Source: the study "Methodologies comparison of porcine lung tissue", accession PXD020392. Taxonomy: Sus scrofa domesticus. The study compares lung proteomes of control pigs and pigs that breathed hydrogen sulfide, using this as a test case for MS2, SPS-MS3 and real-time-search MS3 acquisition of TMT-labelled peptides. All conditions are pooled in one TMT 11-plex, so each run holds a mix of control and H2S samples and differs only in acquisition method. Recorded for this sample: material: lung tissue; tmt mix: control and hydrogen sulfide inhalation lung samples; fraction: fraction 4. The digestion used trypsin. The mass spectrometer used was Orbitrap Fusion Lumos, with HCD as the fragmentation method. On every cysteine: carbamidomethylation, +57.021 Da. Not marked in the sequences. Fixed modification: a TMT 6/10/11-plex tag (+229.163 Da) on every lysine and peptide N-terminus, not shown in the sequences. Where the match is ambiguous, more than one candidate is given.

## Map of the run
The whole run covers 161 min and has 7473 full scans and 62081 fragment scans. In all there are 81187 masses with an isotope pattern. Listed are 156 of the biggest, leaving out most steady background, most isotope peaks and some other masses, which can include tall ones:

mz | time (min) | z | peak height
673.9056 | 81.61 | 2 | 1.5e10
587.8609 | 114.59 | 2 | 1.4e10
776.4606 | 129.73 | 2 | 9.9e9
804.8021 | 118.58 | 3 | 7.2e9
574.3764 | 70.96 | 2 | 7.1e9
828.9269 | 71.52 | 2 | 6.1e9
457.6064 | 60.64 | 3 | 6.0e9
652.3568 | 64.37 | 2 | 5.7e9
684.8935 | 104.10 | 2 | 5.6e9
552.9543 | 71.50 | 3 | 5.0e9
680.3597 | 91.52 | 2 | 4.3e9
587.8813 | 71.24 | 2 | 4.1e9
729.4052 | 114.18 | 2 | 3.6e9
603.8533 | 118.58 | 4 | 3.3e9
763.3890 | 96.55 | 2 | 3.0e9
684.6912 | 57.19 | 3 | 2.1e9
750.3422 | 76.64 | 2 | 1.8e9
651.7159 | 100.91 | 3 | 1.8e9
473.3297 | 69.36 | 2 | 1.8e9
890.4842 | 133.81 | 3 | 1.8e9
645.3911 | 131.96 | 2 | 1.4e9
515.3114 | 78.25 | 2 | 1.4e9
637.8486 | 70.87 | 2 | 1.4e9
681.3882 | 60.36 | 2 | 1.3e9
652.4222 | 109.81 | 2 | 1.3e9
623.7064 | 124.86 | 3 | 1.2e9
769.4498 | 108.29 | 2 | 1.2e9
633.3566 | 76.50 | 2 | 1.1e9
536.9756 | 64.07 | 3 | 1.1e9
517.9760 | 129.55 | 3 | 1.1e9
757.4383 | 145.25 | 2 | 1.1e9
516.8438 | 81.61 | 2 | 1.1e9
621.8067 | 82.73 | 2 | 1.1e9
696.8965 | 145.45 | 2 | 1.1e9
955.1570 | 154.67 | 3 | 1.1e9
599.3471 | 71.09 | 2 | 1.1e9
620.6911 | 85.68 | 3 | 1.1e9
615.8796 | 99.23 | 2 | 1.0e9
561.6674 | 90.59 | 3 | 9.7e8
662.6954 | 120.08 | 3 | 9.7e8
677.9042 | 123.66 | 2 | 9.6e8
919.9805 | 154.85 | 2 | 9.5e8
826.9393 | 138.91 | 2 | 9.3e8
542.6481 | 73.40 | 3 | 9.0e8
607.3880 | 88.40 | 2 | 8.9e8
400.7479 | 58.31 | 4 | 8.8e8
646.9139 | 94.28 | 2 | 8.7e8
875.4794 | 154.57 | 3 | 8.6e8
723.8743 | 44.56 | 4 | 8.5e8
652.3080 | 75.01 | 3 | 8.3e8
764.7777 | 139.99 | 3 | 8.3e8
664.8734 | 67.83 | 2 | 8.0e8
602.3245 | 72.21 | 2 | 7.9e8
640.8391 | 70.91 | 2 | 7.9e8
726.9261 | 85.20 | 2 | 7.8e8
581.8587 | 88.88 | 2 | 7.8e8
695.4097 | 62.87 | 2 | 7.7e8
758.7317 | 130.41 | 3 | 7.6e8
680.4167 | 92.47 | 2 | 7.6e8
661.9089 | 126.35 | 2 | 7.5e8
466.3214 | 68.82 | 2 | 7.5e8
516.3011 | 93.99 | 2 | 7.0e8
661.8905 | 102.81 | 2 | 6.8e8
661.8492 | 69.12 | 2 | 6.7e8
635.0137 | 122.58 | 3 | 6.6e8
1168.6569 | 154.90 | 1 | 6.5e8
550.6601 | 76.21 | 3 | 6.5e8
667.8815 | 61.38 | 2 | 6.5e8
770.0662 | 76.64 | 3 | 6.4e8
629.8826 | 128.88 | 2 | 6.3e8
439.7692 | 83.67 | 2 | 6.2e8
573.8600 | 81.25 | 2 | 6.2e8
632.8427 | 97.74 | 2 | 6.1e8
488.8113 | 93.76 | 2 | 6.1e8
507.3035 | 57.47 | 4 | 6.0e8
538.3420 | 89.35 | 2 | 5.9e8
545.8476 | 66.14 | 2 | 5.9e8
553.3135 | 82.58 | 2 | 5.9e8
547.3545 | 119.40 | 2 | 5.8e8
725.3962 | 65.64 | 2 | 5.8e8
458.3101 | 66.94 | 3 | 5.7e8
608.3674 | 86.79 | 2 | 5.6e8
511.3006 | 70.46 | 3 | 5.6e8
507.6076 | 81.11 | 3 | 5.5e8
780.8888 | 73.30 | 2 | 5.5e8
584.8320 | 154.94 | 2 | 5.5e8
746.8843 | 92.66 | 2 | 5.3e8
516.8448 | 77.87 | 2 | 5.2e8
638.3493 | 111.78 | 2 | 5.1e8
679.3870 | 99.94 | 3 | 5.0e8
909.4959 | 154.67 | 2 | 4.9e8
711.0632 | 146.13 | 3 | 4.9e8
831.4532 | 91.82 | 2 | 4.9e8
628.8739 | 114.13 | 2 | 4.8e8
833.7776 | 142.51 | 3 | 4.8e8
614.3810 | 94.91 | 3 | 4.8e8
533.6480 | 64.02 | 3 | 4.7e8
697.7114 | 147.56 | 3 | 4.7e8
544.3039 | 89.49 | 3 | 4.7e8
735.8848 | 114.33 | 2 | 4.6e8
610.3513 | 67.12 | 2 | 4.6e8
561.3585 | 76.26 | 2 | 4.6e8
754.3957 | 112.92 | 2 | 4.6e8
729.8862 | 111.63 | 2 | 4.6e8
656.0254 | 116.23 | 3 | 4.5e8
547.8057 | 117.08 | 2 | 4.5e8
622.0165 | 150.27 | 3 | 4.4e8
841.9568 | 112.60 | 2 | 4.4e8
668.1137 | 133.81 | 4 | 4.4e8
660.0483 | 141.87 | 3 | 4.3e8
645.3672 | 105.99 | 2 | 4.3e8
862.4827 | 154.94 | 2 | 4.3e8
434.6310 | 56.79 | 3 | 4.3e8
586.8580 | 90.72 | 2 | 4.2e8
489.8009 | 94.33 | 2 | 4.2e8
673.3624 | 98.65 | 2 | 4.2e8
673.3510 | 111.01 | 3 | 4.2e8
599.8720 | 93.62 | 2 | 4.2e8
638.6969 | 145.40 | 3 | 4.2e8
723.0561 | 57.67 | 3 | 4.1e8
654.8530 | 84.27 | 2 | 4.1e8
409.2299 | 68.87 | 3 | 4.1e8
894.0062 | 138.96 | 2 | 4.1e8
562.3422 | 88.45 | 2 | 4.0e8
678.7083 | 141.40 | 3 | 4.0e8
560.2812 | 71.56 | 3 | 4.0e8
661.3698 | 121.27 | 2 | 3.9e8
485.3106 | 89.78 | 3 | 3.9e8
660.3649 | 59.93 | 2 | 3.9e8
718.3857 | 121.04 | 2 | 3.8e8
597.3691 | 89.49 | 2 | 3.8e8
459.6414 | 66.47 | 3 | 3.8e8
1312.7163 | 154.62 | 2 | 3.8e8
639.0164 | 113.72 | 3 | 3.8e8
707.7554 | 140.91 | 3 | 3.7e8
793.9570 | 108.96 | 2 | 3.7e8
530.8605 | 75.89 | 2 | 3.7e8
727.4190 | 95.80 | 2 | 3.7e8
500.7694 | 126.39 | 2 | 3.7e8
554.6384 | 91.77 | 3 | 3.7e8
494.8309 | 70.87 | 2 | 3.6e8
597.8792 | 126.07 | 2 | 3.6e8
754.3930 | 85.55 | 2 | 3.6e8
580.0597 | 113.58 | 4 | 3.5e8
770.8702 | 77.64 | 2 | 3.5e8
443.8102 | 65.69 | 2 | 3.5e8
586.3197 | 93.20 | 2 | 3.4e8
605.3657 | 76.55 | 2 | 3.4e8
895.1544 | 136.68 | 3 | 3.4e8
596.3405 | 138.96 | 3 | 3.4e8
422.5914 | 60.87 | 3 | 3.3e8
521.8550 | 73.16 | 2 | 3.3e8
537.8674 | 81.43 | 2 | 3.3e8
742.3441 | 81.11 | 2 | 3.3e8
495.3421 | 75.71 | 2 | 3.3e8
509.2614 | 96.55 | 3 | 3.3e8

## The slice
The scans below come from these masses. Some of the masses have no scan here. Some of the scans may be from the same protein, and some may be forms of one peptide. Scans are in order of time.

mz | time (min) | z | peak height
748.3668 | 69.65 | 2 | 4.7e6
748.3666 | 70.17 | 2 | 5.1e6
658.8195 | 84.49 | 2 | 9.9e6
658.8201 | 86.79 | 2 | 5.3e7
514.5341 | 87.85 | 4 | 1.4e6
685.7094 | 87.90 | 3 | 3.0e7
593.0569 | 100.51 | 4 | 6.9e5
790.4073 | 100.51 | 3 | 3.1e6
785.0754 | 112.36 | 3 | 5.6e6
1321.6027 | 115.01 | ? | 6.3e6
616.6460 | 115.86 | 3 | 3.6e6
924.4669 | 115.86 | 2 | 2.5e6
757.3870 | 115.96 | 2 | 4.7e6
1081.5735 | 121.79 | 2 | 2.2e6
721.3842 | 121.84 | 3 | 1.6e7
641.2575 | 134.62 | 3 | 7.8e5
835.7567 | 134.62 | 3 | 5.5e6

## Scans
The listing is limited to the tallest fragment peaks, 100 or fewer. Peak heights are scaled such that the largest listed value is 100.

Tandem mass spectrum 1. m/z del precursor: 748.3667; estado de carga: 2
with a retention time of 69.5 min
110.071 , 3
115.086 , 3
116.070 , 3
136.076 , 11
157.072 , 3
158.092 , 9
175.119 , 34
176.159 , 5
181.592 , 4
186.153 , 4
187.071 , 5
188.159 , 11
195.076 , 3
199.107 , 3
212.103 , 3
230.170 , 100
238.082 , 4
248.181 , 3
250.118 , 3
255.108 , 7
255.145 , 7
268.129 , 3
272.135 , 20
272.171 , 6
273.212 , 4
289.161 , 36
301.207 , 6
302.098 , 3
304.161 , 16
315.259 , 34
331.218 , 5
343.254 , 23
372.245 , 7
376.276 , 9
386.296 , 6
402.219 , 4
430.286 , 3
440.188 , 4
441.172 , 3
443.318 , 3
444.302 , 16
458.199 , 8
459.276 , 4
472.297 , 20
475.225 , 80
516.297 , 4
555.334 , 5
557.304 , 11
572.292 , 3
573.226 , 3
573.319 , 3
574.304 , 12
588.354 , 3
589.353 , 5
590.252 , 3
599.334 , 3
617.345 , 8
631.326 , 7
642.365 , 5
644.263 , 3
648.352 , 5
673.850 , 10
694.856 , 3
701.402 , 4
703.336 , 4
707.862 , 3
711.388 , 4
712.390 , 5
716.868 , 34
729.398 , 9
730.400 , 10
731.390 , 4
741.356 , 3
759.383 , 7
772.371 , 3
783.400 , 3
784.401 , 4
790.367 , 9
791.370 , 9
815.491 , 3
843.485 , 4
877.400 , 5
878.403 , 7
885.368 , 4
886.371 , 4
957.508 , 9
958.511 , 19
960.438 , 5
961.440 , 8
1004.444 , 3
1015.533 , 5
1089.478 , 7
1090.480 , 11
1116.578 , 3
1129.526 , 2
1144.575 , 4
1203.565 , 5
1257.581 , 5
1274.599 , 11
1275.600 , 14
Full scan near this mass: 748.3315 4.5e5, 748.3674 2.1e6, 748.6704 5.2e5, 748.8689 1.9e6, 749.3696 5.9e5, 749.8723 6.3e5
Call: IEM(+15.99)SSLDGENR, probability 0.99
Annotated peaks: 230.170 = tag ion, 475.225 = y4, 289.161 = y2, 175.119 = y1, 315.259 = a1, 343.254 = b1, 472.297 = b2, 272.135 = y2-17, 444.302 = a2, 791.370 = y7 isotope, 957.508 = b7-64, 790.367 = y7, 158.092 = y1-17, 729.398 = b5-64, 458.199 = y4-17, 1089.478 = y10-64, 555.334 = b3-64, 877.400 = y8, 960.438 = y9-64, 642.365 = b4-64, 703.336 = y6, 590.252 = y5, 302.098 = int. DGE, 573.226 = y5-17

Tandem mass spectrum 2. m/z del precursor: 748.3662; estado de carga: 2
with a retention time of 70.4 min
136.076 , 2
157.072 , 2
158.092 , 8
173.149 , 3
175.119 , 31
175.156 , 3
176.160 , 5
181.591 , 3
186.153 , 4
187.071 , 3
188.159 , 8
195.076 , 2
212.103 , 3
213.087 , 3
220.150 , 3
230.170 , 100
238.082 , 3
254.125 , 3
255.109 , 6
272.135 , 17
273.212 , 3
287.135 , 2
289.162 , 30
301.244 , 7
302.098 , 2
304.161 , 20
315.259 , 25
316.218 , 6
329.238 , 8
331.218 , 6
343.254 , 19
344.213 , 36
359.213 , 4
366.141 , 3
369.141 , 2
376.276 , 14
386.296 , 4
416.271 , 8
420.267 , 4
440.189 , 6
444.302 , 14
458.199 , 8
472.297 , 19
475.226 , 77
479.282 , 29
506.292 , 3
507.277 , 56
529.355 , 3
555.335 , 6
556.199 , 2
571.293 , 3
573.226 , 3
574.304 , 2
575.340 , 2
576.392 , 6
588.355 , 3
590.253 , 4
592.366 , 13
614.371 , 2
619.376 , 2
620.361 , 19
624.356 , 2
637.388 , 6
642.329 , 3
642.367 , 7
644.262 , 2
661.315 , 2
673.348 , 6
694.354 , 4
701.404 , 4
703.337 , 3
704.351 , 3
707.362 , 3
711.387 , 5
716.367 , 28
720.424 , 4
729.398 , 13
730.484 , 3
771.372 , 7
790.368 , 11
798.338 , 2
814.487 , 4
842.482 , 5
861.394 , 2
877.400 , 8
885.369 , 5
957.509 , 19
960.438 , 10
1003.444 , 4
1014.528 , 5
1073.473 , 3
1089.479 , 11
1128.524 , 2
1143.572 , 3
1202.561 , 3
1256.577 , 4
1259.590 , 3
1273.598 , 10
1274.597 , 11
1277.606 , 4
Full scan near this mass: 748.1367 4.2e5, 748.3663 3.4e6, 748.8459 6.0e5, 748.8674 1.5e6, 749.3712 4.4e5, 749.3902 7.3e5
The same precursor as scan 1. Shared peaks include that scan's b2, y1, y2, y4, y5, y6, y7 and y8.
Call: IEM(+15.99)SSLDGENR, probability 0.99
Annotated peaks: 230.170 = tag ion, 475.226 = y4, 175.119 = y1, 289.162 = y2, 716.367 = p-64(2+), 315.259 = a1, 343.254 = b1, 957.509 = b7-64, 472.297 = b2, 272.135 = y2-17, 444.302 = a2, 729.398 = b5-64, 790.368 = y7, 1089.479 = y10-64, 960.438 = y9-64, 458.199 = y4-17, 877.400 = y8, 158.092 = y1-17, 642.367 = b4-64, 555.335 = b3-64, 1014.528 = b8-64, 842.482 = b6-64, 590.253 = y5, 573.226 = y5-17, 1143.572 = b9-64, 703.337 = y6, 302.098 = int. DGE

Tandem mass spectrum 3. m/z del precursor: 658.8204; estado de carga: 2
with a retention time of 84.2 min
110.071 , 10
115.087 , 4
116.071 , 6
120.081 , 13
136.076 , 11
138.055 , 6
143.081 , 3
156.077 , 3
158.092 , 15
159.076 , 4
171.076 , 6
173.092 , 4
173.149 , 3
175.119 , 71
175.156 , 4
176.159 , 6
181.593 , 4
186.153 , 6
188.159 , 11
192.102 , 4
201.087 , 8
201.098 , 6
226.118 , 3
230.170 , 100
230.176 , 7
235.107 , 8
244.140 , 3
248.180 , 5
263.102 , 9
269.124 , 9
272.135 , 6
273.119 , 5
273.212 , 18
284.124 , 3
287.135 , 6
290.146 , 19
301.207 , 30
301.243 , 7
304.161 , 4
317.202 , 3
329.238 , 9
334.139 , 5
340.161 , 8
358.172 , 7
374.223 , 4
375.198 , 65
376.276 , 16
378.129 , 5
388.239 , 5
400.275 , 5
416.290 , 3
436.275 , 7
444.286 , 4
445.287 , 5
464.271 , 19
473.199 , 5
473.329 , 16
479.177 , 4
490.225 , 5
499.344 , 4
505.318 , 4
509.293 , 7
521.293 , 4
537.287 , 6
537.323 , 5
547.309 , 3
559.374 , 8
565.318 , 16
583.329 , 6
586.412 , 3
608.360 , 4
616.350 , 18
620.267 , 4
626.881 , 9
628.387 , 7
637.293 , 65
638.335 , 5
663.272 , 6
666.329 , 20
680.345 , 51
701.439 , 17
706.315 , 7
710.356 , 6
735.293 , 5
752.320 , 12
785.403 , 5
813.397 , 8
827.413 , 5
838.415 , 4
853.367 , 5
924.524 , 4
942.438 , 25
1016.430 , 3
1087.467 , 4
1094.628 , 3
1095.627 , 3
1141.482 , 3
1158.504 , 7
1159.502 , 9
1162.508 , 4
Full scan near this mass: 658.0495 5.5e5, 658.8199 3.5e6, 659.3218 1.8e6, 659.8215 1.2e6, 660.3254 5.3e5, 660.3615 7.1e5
Call: SGYEFVDDR, probability 0.99
Annotated peaks: 230.170 = tag ion, 175.119 = y1, 666.329 = b4, 290.146 = y2, 158.092 = y1-17, 120.081 = immonium F, 136.076 = immonium Y, 813.397 = b5, 509.293 = a3, 537.287 = b3, 272.135 = y2-18, 785.403 = a5, 638.335 = a4, 273.119 = y2-17, 374.223 = b2, 317.202 = b1

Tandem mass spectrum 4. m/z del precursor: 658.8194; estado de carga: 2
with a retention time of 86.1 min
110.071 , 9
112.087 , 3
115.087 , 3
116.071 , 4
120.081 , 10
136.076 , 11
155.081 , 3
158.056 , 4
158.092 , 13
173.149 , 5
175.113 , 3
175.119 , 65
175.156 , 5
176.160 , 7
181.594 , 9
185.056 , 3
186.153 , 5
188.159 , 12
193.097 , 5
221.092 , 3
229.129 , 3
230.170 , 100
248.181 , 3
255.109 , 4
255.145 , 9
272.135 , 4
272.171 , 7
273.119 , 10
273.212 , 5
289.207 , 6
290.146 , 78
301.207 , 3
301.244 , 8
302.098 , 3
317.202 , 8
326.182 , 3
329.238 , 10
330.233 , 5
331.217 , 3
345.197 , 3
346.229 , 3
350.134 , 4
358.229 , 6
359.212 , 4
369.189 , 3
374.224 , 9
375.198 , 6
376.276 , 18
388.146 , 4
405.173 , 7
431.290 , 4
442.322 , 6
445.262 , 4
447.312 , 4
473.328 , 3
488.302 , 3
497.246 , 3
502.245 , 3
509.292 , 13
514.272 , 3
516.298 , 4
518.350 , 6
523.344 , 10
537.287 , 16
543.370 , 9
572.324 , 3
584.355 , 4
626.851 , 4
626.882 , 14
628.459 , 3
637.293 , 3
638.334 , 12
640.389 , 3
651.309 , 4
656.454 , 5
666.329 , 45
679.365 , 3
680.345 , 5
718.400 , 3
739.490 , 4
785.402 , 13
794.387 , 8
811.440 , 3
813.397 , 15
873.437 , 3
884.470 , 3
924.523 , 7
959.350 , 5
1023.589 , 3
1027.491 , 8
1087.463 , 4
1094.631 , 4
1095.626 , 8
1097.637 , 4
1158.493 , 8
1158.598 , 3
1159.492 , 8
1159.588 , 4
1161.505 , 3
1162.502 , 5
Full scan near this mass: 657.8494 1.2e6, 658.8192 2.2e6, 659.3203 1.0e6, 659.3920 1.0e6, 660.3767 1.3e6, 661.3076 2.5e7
Same precursor as scan 3, but 2 min later. The peaks in common include scan 3's b1, b2, b3, b4, b5, y1 and y2.
Call: SGYEFVDDR, probability 0.99
Annotated peaks: 230.170 = tag ion, 290.146 = y2, 175.119 = y1, 666.329 = b4, 537.287 = b3, 813.397 = b5, 158.092 = y1-17, 509.292 = a3, 785.402 = a5, 638.334 = a4, 136.076 = immonium Y, 273.119 = y2-17, 120.081 = immonium F, 374.224 = b2, 1027.491 = b7, 317.202 = b1, 405.173 = y3, 289.207 = a1, 651.309 = y5, 350.134 = int. GYE, 388.146 = y3-17, 272.135 = y2-18, 346.229 = a2, 112.087 = immonium R-17

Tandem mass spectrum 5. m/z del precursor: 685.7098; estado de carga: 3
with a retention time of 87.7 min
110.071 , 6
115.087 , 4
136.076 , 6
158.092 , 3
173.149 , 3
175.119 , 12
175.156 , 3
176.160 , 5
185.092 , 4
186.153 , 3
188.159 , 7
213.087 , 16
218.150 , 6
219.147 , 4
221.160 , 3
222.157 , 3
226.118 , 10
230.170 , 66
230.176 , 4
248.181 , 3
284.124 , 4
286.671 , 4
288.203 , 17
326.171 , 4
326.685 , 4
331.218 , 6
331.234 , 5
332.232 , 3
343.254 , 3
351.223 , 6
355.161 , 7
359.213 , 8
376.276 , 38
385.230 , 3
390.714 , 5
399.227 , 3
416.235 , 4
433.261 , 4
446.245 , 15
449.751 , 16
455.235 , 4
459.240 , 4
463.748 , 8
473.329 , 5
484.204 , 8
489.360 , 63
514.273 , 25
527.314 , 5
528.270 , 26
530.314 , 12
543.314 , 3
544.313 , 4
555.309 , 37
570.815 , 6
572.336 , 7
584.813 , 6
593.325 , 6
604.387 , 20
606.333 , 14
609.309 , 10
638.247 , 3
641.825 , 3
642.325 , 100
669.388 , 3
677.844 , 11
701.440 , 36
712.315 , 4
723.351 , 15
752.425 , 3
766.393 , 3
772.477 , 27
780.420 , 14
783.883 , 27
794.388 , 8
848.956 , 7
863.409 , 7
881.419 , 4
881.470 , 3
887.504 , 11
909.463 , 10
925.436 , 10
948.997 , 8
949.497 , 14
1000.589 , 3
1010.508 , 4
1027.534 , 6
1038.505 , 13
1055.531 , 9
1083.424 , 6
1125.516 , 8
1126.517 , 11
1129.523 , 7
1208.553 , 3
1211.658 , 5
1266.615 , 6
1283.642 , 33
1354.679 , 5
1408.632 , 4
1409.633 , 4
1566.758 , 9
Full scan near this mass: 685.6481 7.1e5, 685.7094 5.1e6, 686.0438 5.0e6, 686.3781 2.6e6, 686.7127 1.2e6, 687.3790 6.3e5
Call: EGRPQEEIDAPDLK, probability 0.99
Annotated peaks: 642.325 = b9(2+), 230.170 = tag ion, 489.360 = y2, 376.276 = y1, 555.309 = b3-17, 701.440 = y4, 1283.642 = b9, 772.477 = y5, 783.883 = b12(2+), 528.270 = b7(2+), 604.387 = y3, 213.087 = int. PD, 780.420 = b5-17, 1038.505 = b7-17, 677.844 = b10(2+), 887.504 = y6, 909.463 = b6-17, 226.118 = int. PQ, 1566.758 = b12, 1055.531 = b7, 359.213 = b1, 463.748 = b6(2+), 484.204 = int. PQEE, 355.161 = int. PQE, 572.336 = b3, 848.956 = y13(2+), 351.223 = y4(2+), 1266.615 = b9-17, 331.218 = a1, 1027.534 = a7, 584.813 = b8(2+), 390.714 = b5-17(2+), 1354.679 = b10, 455.235 = b6-17(2+), 284.124 = int. DAP, 286.671 = b3(2+), 326.685 = b4-17(2+), 712.315 = int. PQEEID, 416.235 = b2, 326.171 = int. PDL, 185.092 = int. PD-28, 669.388 = b4, 399.227 = b5(2+), 1000.589 = y7

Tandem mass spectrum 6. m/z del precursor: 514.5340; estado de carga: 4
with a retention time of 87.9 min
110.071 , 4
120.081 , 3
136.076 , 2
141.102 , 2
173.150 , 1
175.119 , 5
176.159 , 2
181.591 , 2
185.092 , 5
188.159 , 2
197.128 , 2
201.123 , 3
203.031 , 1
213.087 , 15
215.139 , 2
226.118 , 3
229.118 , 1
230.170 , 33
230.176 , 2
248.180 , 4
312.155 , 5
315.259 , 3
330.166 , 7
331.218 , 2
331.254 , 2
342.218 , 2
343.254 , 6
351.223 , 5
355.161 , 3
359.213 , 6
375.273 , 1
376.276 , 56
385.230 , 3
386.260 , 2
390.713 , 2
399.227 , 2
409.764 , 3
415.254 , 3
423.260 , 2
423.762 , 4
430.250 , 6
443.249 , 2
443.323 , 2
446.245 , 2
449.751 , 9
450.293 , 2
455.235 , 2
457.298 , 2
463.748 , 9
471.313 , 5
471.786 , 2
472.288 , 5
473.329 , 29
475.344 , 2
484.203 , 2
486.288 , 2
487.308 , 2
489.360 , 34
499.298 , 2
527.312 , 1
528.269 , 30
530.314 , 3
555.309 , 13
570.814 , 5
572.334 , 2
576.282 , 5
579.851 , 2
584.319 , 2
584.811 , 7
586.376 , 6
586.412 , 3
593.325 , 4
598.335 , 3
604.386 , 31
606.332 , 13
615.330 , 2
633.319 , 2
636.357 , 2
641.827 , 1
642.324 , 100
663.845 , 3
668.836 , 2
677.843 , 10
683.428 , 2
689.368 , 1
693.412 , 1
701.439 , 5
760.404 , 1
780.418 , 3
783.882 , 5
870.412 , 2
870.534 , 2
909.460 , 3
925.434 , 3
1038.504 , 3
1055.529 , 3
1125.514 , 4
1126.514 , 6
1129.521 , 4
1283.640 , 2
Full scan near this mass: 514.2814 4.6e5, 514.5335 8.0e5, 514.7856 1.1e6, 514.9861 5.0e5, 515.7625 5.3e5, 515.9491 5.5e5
The same neutral mass as scan 5, at another charge and at about the same time. The peaks in common include scan 5's b9(2+), b10(2+), b12(2+), y1, y2, y3, y4 and y4(2+).
Call: EGRPQEEIDAPDLK, probability 0.99
Annotated peaks: 642.324 = b9(2+), 376.276 = y1, 489.360 = y2, 230.170 = tag ion, 604.386 = y3, 528.269 = b7(2+), 213.087 = int. PD, 555.309 = b3-17, 677.843 = b10(2+), 463.748 = b6(2+), 584.811 = b8(2+), 586.376 = y3-18, 359.213 = b1, 701.439 = y4, 185.092 = int. PD-28, 351.223 = y4(2+), 783.882 = b12(2+), 201.123 = int. ID-28, 780.418 = b5-17, 1055.529 = b7, 1038.504 = b7-17, 226.118 = int. PQ, 909.460 = b6-17, 355.161 = int. PQE, 399.227 = b5(2+), 455.235 = b6-17(2+), 331.218 = a1, 572.334 = b3, 484.203 = int. PQEE, 683.428 = y4-18, 390.713 = b5-17(2+), 633.319 = b9-18(2+), 342.218 = y4-18(2+), 668.836 = b10-18(2+), 1283.640 = b9, 229.118 = int. ID

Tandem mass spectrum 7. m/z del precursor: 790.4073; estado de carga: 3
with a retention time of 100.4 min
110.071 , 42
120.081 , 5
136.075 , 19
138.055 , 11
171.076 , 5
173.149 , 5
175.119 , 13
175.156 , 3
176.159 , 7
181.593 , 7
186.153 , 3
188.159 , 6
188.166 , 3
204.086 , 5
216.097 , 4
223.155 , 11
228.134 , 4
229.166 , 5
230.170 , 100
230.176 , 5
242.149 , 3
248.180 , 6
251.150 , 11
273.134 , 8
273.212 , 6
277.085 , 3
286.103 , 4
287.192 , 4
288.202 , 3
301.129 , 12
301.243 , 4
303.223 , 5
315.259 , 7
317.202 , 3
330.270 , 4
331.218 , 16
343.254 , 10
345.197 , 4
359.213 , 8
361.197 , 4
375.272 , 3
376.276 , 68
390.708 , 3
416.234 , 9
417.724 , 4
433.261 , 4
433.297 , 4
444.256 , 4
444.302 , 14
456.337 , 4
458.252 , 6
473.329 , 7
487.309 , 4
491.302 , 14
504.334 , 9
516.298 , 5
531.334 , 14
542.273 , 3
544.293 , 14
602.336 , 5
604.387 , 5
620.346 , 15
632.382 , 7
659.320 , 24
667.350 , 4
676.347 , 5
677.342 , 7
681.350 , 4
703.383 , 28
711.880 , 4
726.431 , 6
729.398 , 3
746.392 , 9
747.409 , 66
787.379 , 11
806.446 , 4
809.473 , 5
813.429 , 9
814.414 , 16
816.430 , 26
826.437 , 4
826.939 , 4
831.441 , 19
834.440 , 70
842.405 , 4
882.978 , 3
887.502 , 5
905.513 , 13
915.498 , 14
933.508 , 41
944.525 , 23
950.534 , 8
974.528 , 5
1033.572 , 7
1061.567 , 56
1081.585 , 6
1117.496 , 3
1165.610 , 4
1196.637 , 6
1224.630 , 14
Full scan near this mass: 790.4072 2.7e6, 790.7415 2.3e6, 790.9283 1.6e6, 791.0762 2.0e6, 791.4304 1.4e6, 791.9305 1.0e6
Call: TLSTDSVQYHLQM(+15.99)EDK, probability 0.99
Annotated peaks: 230.170 = tag ion, 834.440 = b6, 376.276 = y1, 747.409 = b5, 1061.567 = b8, 110.071 = immonium H, 933.508 = b7, 703.383 = y4-64, 816.430 = b6-18, 944.525 = y6-64, 136.075 = immonium Y, 831.441 = y5-64, 331.218 = b1, 620.346 = y3, 1224.630 = b9, 444.302 = b2, 491.302 = y2, 531.334 = b3, 915.498 = b7-18, 905.513 = a7, 301.129 = int. YH, 223.155 = int. HL-28, 251.150 = int. HL, 273.134 = int. YH-28, 1033.572 = a8, 632.382 = b4, 1196.637 = a9, 1081.585 = y7-64, 602.336 = y3-18, 303.223 = a1, 604.387 = a4, 681.350 = b10(2+), 806.446 = a6, 228.134 = int. VQ, 542.273 = int. QYHL, 729.398 = b5-18, 242.149 = int. LQ, 277.085 = int. M(+15.99)E
Probable co-eluting peptide: EGQDQSQDM(+15.99)ELVETRPSGDGTFQK, 4+, precursor 789.88. Ions: 416.234 = b2, 504.334 = y2, 544.293 = b3, 659.320 = b4, 787.379 = b5, 809.473 = y5, 1117.496 = b8, 1165.610 = y9

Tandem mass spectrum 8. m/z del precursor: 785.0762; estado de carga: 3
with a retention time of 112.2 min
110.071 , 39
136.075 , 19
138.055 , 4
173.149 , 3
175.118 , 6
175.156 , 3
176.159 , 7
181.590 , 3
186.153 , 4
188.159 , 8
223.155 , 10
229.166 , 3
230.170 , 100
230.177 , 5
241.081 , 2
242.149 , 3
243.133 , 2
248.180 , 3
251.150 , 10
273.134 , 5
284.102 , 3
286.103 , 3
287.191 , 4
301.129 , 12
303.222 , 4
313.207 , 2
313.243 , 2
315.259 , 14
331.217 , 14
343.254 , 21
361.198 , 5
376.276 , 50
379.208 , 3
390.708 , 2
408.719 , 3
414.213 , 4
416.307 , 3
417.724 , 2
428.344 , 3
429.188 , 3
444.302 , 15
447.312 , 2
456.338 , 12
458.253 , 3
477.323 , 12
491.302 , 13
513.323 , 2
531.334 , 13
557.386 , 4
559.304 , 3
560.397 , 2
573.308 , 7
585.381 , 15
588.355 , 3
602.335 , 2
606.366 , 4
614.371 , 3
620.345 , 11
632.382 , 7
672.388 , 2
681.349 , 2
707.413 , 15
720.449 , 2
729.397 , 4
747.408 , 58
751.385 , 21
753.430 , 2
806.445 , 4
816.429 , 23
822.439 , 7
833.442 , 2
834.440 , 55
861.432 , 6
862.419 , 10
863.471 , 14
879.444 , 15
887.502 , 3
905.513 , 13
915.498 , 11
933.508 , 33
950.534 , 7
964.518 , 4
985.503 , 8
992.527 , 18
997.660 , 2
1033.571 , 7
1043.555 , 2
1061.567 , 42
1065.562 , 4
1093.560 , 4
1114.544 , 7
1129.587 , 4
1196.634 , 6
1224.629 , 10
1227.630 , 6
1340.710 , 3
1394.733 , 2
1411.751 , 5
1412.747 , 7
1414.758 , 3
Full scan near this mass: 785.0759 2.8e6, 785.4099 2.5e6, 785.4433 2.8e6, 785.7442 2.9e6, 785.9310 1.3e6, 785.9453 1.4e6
Relative to scan 7, this peptide measures about 15.99 Da lighter. The peaks in common include scan 7's b6, b7, b8, b9, b10(2+), y1, y2 and y3.
Call: TLSTDSVQYHLQMEDK, probability 0.99
Annotated peaks: 230.170 = tag ion, 747.408 = b5, 834.440 = b6, 376.276 = y1, 1061.567 = b8, 110.071 = immonium H, 933.508 = b7, 816.429 = b6-18, 751.385 = y4, 136.075 = immonium Y, 992.527 = y6, 444.302 = b2, 879.444 = y5, 331.217 = b1, 531.334 = b3, 905.513 = a7, 491.302 = y2, 301.129 = int. YH, 620.345 = y3, 915.498 = b7-18, 223.155 = int. HL-28, 251.150 = int. HL, 862.419 = y5-17, 1224.629 = b9, 1033.571 = a8, 632.382 = b4, 1196.634 = a9, 273.134 = int. YH-28, 806.445 = a6, 729.397 = b5-18, 303.222 = a1, 1129.587 = y7, 414.213 = int. YHL, 416.307 = a2, 614.371 = b4-18, 242.149 = int. LQ, 429.188 = int. QYH, 379.208 = int. HLQ, 513.323 = b3-18, 602.335 = y3-18, 1043.555 = b8-18, 681.349 = b10(2+)

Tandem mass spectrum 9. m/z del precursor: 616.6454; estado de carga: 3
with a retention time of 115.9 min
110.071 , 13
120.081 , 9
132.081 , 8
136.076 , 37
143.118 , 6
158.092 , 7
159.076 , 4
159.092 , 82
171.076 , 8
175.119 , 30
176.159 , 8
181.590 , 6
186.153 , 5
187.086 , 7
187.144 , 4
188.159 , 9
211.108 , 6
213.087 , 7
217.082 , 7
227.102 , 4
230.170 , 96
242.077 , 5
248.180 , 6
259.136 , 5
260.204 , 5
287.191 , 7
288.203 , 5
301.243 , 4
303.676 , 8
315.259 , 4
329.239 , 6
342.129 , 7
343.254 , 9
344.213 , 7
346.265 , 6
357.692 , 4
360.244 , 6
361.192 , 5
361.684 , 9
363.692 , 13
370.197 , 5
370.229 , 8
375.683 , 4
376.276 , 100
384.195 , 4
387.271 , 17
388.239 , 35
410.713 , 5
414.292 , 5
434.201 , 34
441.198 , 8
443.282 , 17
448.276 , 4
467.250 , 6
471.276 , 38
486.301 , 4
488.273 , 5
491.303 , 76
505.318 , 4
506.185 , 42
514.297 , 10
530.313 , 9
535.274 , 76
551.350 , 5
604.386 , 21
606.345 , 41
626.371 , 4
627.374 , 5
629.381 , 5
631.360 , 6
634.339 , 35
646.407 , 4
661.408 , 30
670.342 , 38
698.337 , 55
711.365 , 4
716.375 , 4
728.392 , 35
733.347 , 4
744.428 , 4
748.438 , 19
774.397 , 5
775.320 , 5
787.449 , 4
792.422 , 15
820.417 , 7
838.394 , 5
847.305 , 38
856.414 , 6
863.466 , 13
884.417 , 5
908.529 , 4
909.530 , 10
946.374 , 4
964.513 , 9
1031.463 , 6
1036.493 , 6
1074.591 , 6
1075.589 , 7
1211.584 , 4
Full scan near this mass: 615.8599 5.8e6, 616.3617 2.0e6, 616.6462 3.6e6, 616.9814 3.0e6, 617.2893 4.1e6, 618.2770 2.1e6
Call: GTM(+15.99)YWTDSGLDK, probability 0.99
Annotated peaks: 376.276 = y1, 230.170 = tag ion, 159.092 = immonium W, 491.303 = y2, 535.274 = b3, 698.337 = b4, 471.276 = b3-64, 670.342 = a4, 136.076 = immonium Y, 388.239 = b2, 634.339 = b4-64, 661.408 = y4, 604.386 = y3, 748.438 = y5, 863.466 = y6, 964.513 = y7, 370.229 = b2-18, 820.417 = b5-64, 287.191 = b1, 1036.493 = b7-64, 360.244 = a2, 884.417 = b5

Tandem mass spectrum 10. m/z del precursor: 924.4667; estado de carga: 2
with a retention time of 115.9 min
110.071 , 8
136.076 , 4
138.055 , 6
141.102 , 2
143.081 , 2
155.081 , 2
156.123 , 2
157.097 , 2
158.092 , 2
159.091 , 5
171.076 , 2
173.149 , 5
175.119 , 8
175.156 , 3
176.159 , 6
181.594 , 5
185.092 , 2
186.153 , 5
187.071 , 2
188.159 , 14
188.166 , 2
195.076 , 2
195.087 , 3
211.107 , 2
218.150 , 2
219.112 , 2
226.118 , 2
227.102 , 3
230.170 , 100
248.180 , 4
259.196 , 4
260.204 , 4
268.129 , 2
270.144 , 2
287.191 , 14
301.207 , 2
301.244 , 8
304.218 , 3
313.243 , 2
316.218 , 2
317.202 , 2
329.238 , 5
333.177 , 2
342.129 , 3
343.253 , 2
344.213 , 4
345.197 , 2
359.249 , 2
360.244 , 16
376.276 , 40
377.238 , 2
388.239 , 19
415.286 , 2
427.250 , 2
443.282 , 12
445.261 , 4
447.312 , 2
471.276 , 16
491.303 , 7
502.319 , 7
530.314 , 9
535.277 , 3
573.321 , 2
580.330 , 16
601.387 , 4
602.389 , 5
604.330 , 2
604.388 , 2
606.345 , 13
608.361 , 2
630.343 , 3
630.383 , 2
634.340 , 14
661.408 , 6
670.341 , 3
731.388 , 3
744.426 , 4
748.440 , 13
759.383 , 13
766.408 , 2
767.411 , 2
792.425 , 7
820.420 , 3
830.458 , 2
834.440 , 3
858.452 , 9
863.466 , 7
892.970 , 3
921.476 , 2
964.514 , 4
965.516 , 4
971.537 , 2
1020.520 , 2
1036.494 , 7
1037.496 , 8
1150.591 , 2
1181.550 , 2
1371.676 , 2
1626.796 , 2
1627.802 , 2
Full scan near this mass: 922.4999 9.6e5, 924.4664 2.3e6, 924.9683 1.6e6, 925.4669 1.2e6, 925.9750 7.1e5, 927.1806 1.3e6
The same neutral mass as scan 9, in a different charge state and at about the same time. Recurring here: that scan's b3, y1, y2, y3, y4, y5, y6 and y7.
Call: GTM(+15.99)YWTDSGLDK, probability 0.99
Annotated peaks: 230.170 = tag ion, 376.276 = y1, 388.239 = b2, 471.276 = b3-64, 360.244 = a2, 634.340 = b4-64, 287.191 = b1, 748.440 = y5, 1037.496 = b7-64 isotope, 491.303 = y2, 863.466 = y6, 1036.494 = b7-64, 661.408 = y4, 159.091 = immonium W, 136.076 = immonium Y, 965.516 = y7 isotope, 964.514 = y7, 259.196 = a1, 820.420 = b5-64, 535.277 = b3, 1150.591 = y8, 604.388 = y3, 359.249 = y1-17

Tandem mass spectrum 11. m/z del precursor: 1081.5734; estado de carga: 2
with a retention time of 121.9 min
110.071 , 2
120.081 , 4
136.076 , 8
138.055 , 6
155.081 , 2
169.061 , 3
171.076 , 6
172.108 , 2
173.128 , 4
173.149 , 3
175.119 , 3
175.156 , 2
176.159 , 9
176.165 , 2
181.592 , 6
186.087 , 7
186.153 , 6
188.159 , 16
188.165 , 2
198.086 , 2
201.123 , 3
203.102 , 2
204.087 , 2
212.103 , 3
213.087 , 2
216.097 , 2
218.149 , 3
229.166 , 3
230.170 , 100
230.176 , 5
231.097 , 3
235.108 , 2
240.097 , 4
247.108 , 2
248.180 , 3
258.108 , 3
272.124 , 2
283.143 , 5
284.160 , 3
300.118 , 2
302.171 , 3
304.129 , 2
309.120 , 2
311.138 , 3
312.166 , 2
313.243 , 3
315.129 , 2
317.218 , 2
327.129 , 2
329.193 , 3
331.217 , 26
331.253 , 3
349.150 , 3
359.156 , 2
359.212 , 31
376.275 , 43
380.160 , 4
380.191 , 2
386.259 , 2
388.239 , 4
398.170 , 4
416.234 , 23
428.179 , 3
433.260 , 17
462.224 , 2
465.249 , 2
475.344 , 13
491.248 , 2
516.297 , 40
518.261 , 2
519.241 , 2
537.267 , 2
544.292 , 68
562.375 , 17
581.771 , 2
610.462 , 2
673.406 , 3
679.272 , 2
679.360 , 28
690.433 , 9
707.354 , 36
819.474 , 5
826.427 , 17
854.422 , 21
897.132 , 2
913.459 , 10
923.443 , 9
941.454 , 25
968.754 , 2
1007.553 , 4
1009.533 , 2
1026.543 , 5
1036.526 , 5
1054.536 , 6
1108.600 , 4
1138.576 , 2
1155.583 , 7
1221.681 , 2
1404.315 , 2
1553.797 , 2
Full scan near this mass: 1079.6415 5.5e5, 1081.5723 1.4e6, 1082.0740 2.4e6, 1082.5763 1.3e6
Call: EGQYFSLTSTEQSVK, probability 0.99
Annotated peaks: 230.170 = tag ion, 544.292 = b3, 376.275 = y1, 516.297 = a3, 707.354 = b4, 359.212 = b1, 679.360 = a4, 331.217 = a1, 941.454 = b6, 416.234 = b2, 854.422 = b5, 562.375 = y3, 826.427 = a5, 475.344 = y2, 913.459 = a6, 923.443 = b6-18, 690.433 = y4, 136.076 = immonium Y, 186.087 = int. GQ, 1155.583 = b8, 1054.536 = b7, 283.143 = int. YF-28, 1026.543 = a7, 819.474 = y5, 1036.526 = b7-18, 388.239 = a2, 1007.553 = y7, 120.081 = immonium F, 173.128 = int. SL-28, 1108.600 = y8, 240.097 = int. EQ-18, 380.160 = int. YFS-18, 398.170 = int. YFS, 231.097 = int. TE, 284.160 = int. SLT-18, 673.406 = y4-17, 258.108 = int. EQ, 311.138 = int. YF, 201.123 = int. SL, 349.150 = int. GQY, 302.171 = int. SLT, 216.097 = int. QS, 235.108 = int. FS, 213.087 = int. TE-18, 359.156 = int. TEQ, 1221.681 = y9, 198.086 = int. QS-18, 203.102 = int. TE-28

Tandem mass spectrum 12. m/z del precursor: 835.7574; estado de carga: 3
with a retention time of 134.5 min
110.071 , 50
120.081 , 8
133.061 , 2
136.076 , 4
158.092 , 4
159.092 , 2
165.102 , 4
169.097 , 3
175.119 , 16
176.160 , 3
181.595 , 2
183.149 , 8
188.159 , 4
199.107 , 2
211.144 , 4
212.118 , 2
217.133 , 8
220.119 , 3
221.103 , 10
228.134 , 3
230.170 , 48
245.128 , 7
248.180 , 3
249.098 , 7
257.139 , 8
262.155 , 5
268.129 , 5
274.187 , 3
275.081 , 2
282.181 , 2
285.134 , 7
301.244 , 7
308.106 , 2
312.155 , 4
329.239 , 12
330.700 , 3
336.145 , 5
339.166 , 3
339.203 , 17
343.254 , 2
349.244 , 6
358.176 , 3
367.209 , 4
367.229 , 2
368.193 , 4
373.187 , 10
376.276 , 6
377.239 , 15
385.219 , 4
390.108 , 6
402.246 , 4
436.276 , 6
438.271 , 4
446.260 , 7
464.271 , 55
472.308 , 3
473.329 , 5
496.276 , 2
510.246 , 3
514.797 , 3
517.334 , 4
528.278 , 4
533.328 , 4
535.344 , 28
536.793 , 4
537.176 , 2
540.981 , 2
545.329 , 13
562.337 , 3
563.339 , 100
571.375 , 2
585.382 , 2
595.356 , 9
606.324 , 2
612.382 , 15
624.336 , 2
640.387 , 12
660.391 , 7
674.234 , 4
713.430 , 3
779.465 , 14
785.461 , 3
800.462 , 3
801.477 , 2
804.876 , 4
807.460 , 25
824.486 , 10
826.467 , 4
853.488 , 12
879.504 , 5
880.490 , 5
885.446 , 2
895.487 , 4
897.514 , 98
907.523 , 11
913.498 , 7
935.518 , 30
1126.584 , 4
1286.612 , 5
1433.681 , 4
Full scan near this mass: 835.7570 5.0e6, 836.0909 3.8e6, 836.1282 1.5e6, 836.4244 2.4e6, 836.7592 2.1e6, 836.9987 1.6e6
Call: FSVPFQHFCGGDPSTPIQVR, probability 0.99
Annotated peaks: 563.339 = b3, 897.514 = y8, 464.271 = b2, 110.071 = immonium H, 230.170 = tag ion, 935.518 = b6, 535.344 = a3, 807.460 = b5, 339.203 = int. PIQ, 175.119 = y1, 377.239 = b1, 612.382 = y5, 779.465 = a5, 545.329 = b3-18, 907.523 = a6, 373.187 = int. PFQ, 595.356 = y5-17, 183.149 = int. PI-28, 217.133 = int. PF-28, 257.139 = int. HF-28, 120.081 = immonium F, 446.260 = b2-18, 285.134 = int. HF, 245.128 = int. PF, 660.391 = b4, 436.276 = a2, 349.244 = a1, 390.108 = int. CGGD, 879.504 = y8-18, 1286.612 = y12, 880.490 = y8-17, 1126.584 = y11, 804.876 = b12(2+), 1433.681 = y13, 536.793 = b7(2+), 528.278 = b7-17(2+), 402.246 = y3, 438.271 = int. PIQV, 158.092 = y1-17, 385.219 = y3-17, 211.144 = int. PI, 800.462 = y7, 713.430 = y6, 228.134 = int. QV, 274.187 = y2, 510.246 = int. PFQH, 496.276 = int. PSTPI, 308.106 = int. FC, 199.107 = int. TP, 275.081 = int. CGG, 624.336 = int. PSTPIQ

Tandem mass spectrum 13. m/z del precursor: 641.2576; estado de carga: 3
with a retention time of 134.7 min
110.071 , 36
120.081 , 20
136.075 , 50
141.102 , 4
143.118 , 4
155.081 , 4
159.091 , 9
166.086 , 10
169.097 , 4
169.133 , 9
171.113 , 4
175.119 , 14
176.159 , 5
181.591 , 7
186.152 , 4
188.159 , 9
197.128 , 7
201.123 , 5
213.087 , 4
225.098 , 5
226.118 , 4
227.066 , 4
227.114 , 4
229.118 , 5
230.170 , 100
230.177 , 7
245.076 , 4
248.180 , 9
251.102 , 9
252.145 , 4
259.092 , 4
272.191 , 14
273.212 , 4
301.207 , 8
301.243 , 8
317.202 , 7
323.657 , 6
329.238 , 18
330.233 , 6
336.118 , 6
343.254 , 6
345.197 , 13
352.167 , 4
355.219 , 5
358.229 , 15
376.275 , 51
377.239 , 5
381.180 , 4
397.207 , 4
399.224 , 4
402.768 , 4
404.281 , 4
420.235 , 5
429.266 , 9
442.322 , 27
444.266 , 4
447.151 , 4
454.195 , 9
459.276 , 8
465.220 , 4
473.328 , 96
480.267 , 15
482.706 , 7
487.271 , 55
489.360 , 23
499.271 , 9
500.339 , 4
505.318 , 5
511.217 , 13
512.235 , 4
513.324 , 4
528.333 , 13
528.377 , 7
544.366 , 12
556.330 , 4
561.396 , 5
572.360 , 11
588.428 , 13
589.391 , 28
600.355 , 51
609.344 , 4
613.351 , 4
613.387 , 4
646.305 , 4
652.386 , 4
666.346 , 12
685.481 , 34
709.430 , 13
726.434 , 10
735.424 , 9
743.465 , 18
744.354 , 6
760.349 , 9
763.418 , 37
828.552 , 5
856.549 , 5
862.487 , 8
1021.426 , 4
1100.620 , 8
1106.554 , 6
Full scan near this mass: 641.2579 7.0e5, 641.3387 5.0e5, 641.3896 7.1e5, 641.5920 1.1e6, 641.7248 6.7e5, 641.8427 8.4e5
Call: DPGM(+15.99)GGM(+15.99)GGMGGGMGGGMF, probability 0.90
Annotated peaks: 230.170 = tag ion, 120.081 = immonium F, 345.197 = b1, 166.086 = y1, 499.271 = b3, 760.349 = b6, 317.202 = a1, 1021.426 = b9, 646.305 = b4
Probable co-eluting peptide: VLFPGIEDHPVLK, 3+, precursor 641.39. Ions: 376.275 = y1, 442.322 = b2, 489.360 = y2, 588.428 = y3, 589.391 = b3, 685.481 = y4, 743.465 = b5, 856.549 = b6, 1100.620 = b8

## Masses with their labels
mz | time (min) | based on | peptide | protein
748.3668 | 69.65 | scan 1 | IEM(+15.99)SSLDGENR | NID2
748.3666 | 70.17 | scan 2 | IEM(+15.99)SSLDGENR | NID2
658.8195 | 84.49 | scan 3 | SGYEFVDDR | NID2
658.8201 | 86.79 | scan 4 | SGYEFVDDR | NID2
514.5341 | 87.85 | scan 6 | EGRPQEEIDAPDLK | NID2
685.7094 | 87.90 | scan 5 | EGRPQEEIDAPDLK | NID2
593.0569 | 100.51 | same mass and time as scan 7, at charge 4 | TLSTDSVQYHLQM(+15.99)EDK | FNDC3A
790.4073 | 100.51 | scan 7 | TLSTDSVQYHLQM(+15.99)EDK | FNDC3A
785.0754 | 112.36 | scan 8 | TLSTDSVQYHLQMEDK | FNDC3A
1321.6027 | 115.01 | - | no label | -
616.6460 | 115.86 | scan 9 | GTM(+15.99)YWTDSGLDK | NID2
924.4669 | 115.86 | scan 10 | GTM(+15.99)YWTDSGLDK | NID2
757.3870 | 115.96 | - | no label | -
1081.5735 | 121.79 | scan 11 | EGQYFSLTSTEQSVK | NID2
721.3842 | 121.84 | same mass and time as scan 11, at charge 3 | EGQYFSLTSTEQSVK | NID2
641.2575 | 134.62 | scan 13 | DPGM(+15.99)GGM(+15.99)GGMGGGMGGGMF | 60 kDa heat shock protein, mitochondrial (F1SMZ7)
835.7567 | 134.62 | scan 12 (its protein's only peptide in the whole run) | FSVPFQHFCGGDPSTPIQVR | CPNE1 (rests on one peptide)

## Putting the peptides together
- Scans 1, 2, 3, 4, 5, 6, 9, 10 and 11: 5 peptides of Nidogen-2 (NID2, A0A8D0Y467). These scans cover residues 237-251, 392-405, 848-856, 1214-1225 and 1271-1281 of its 1391 residues.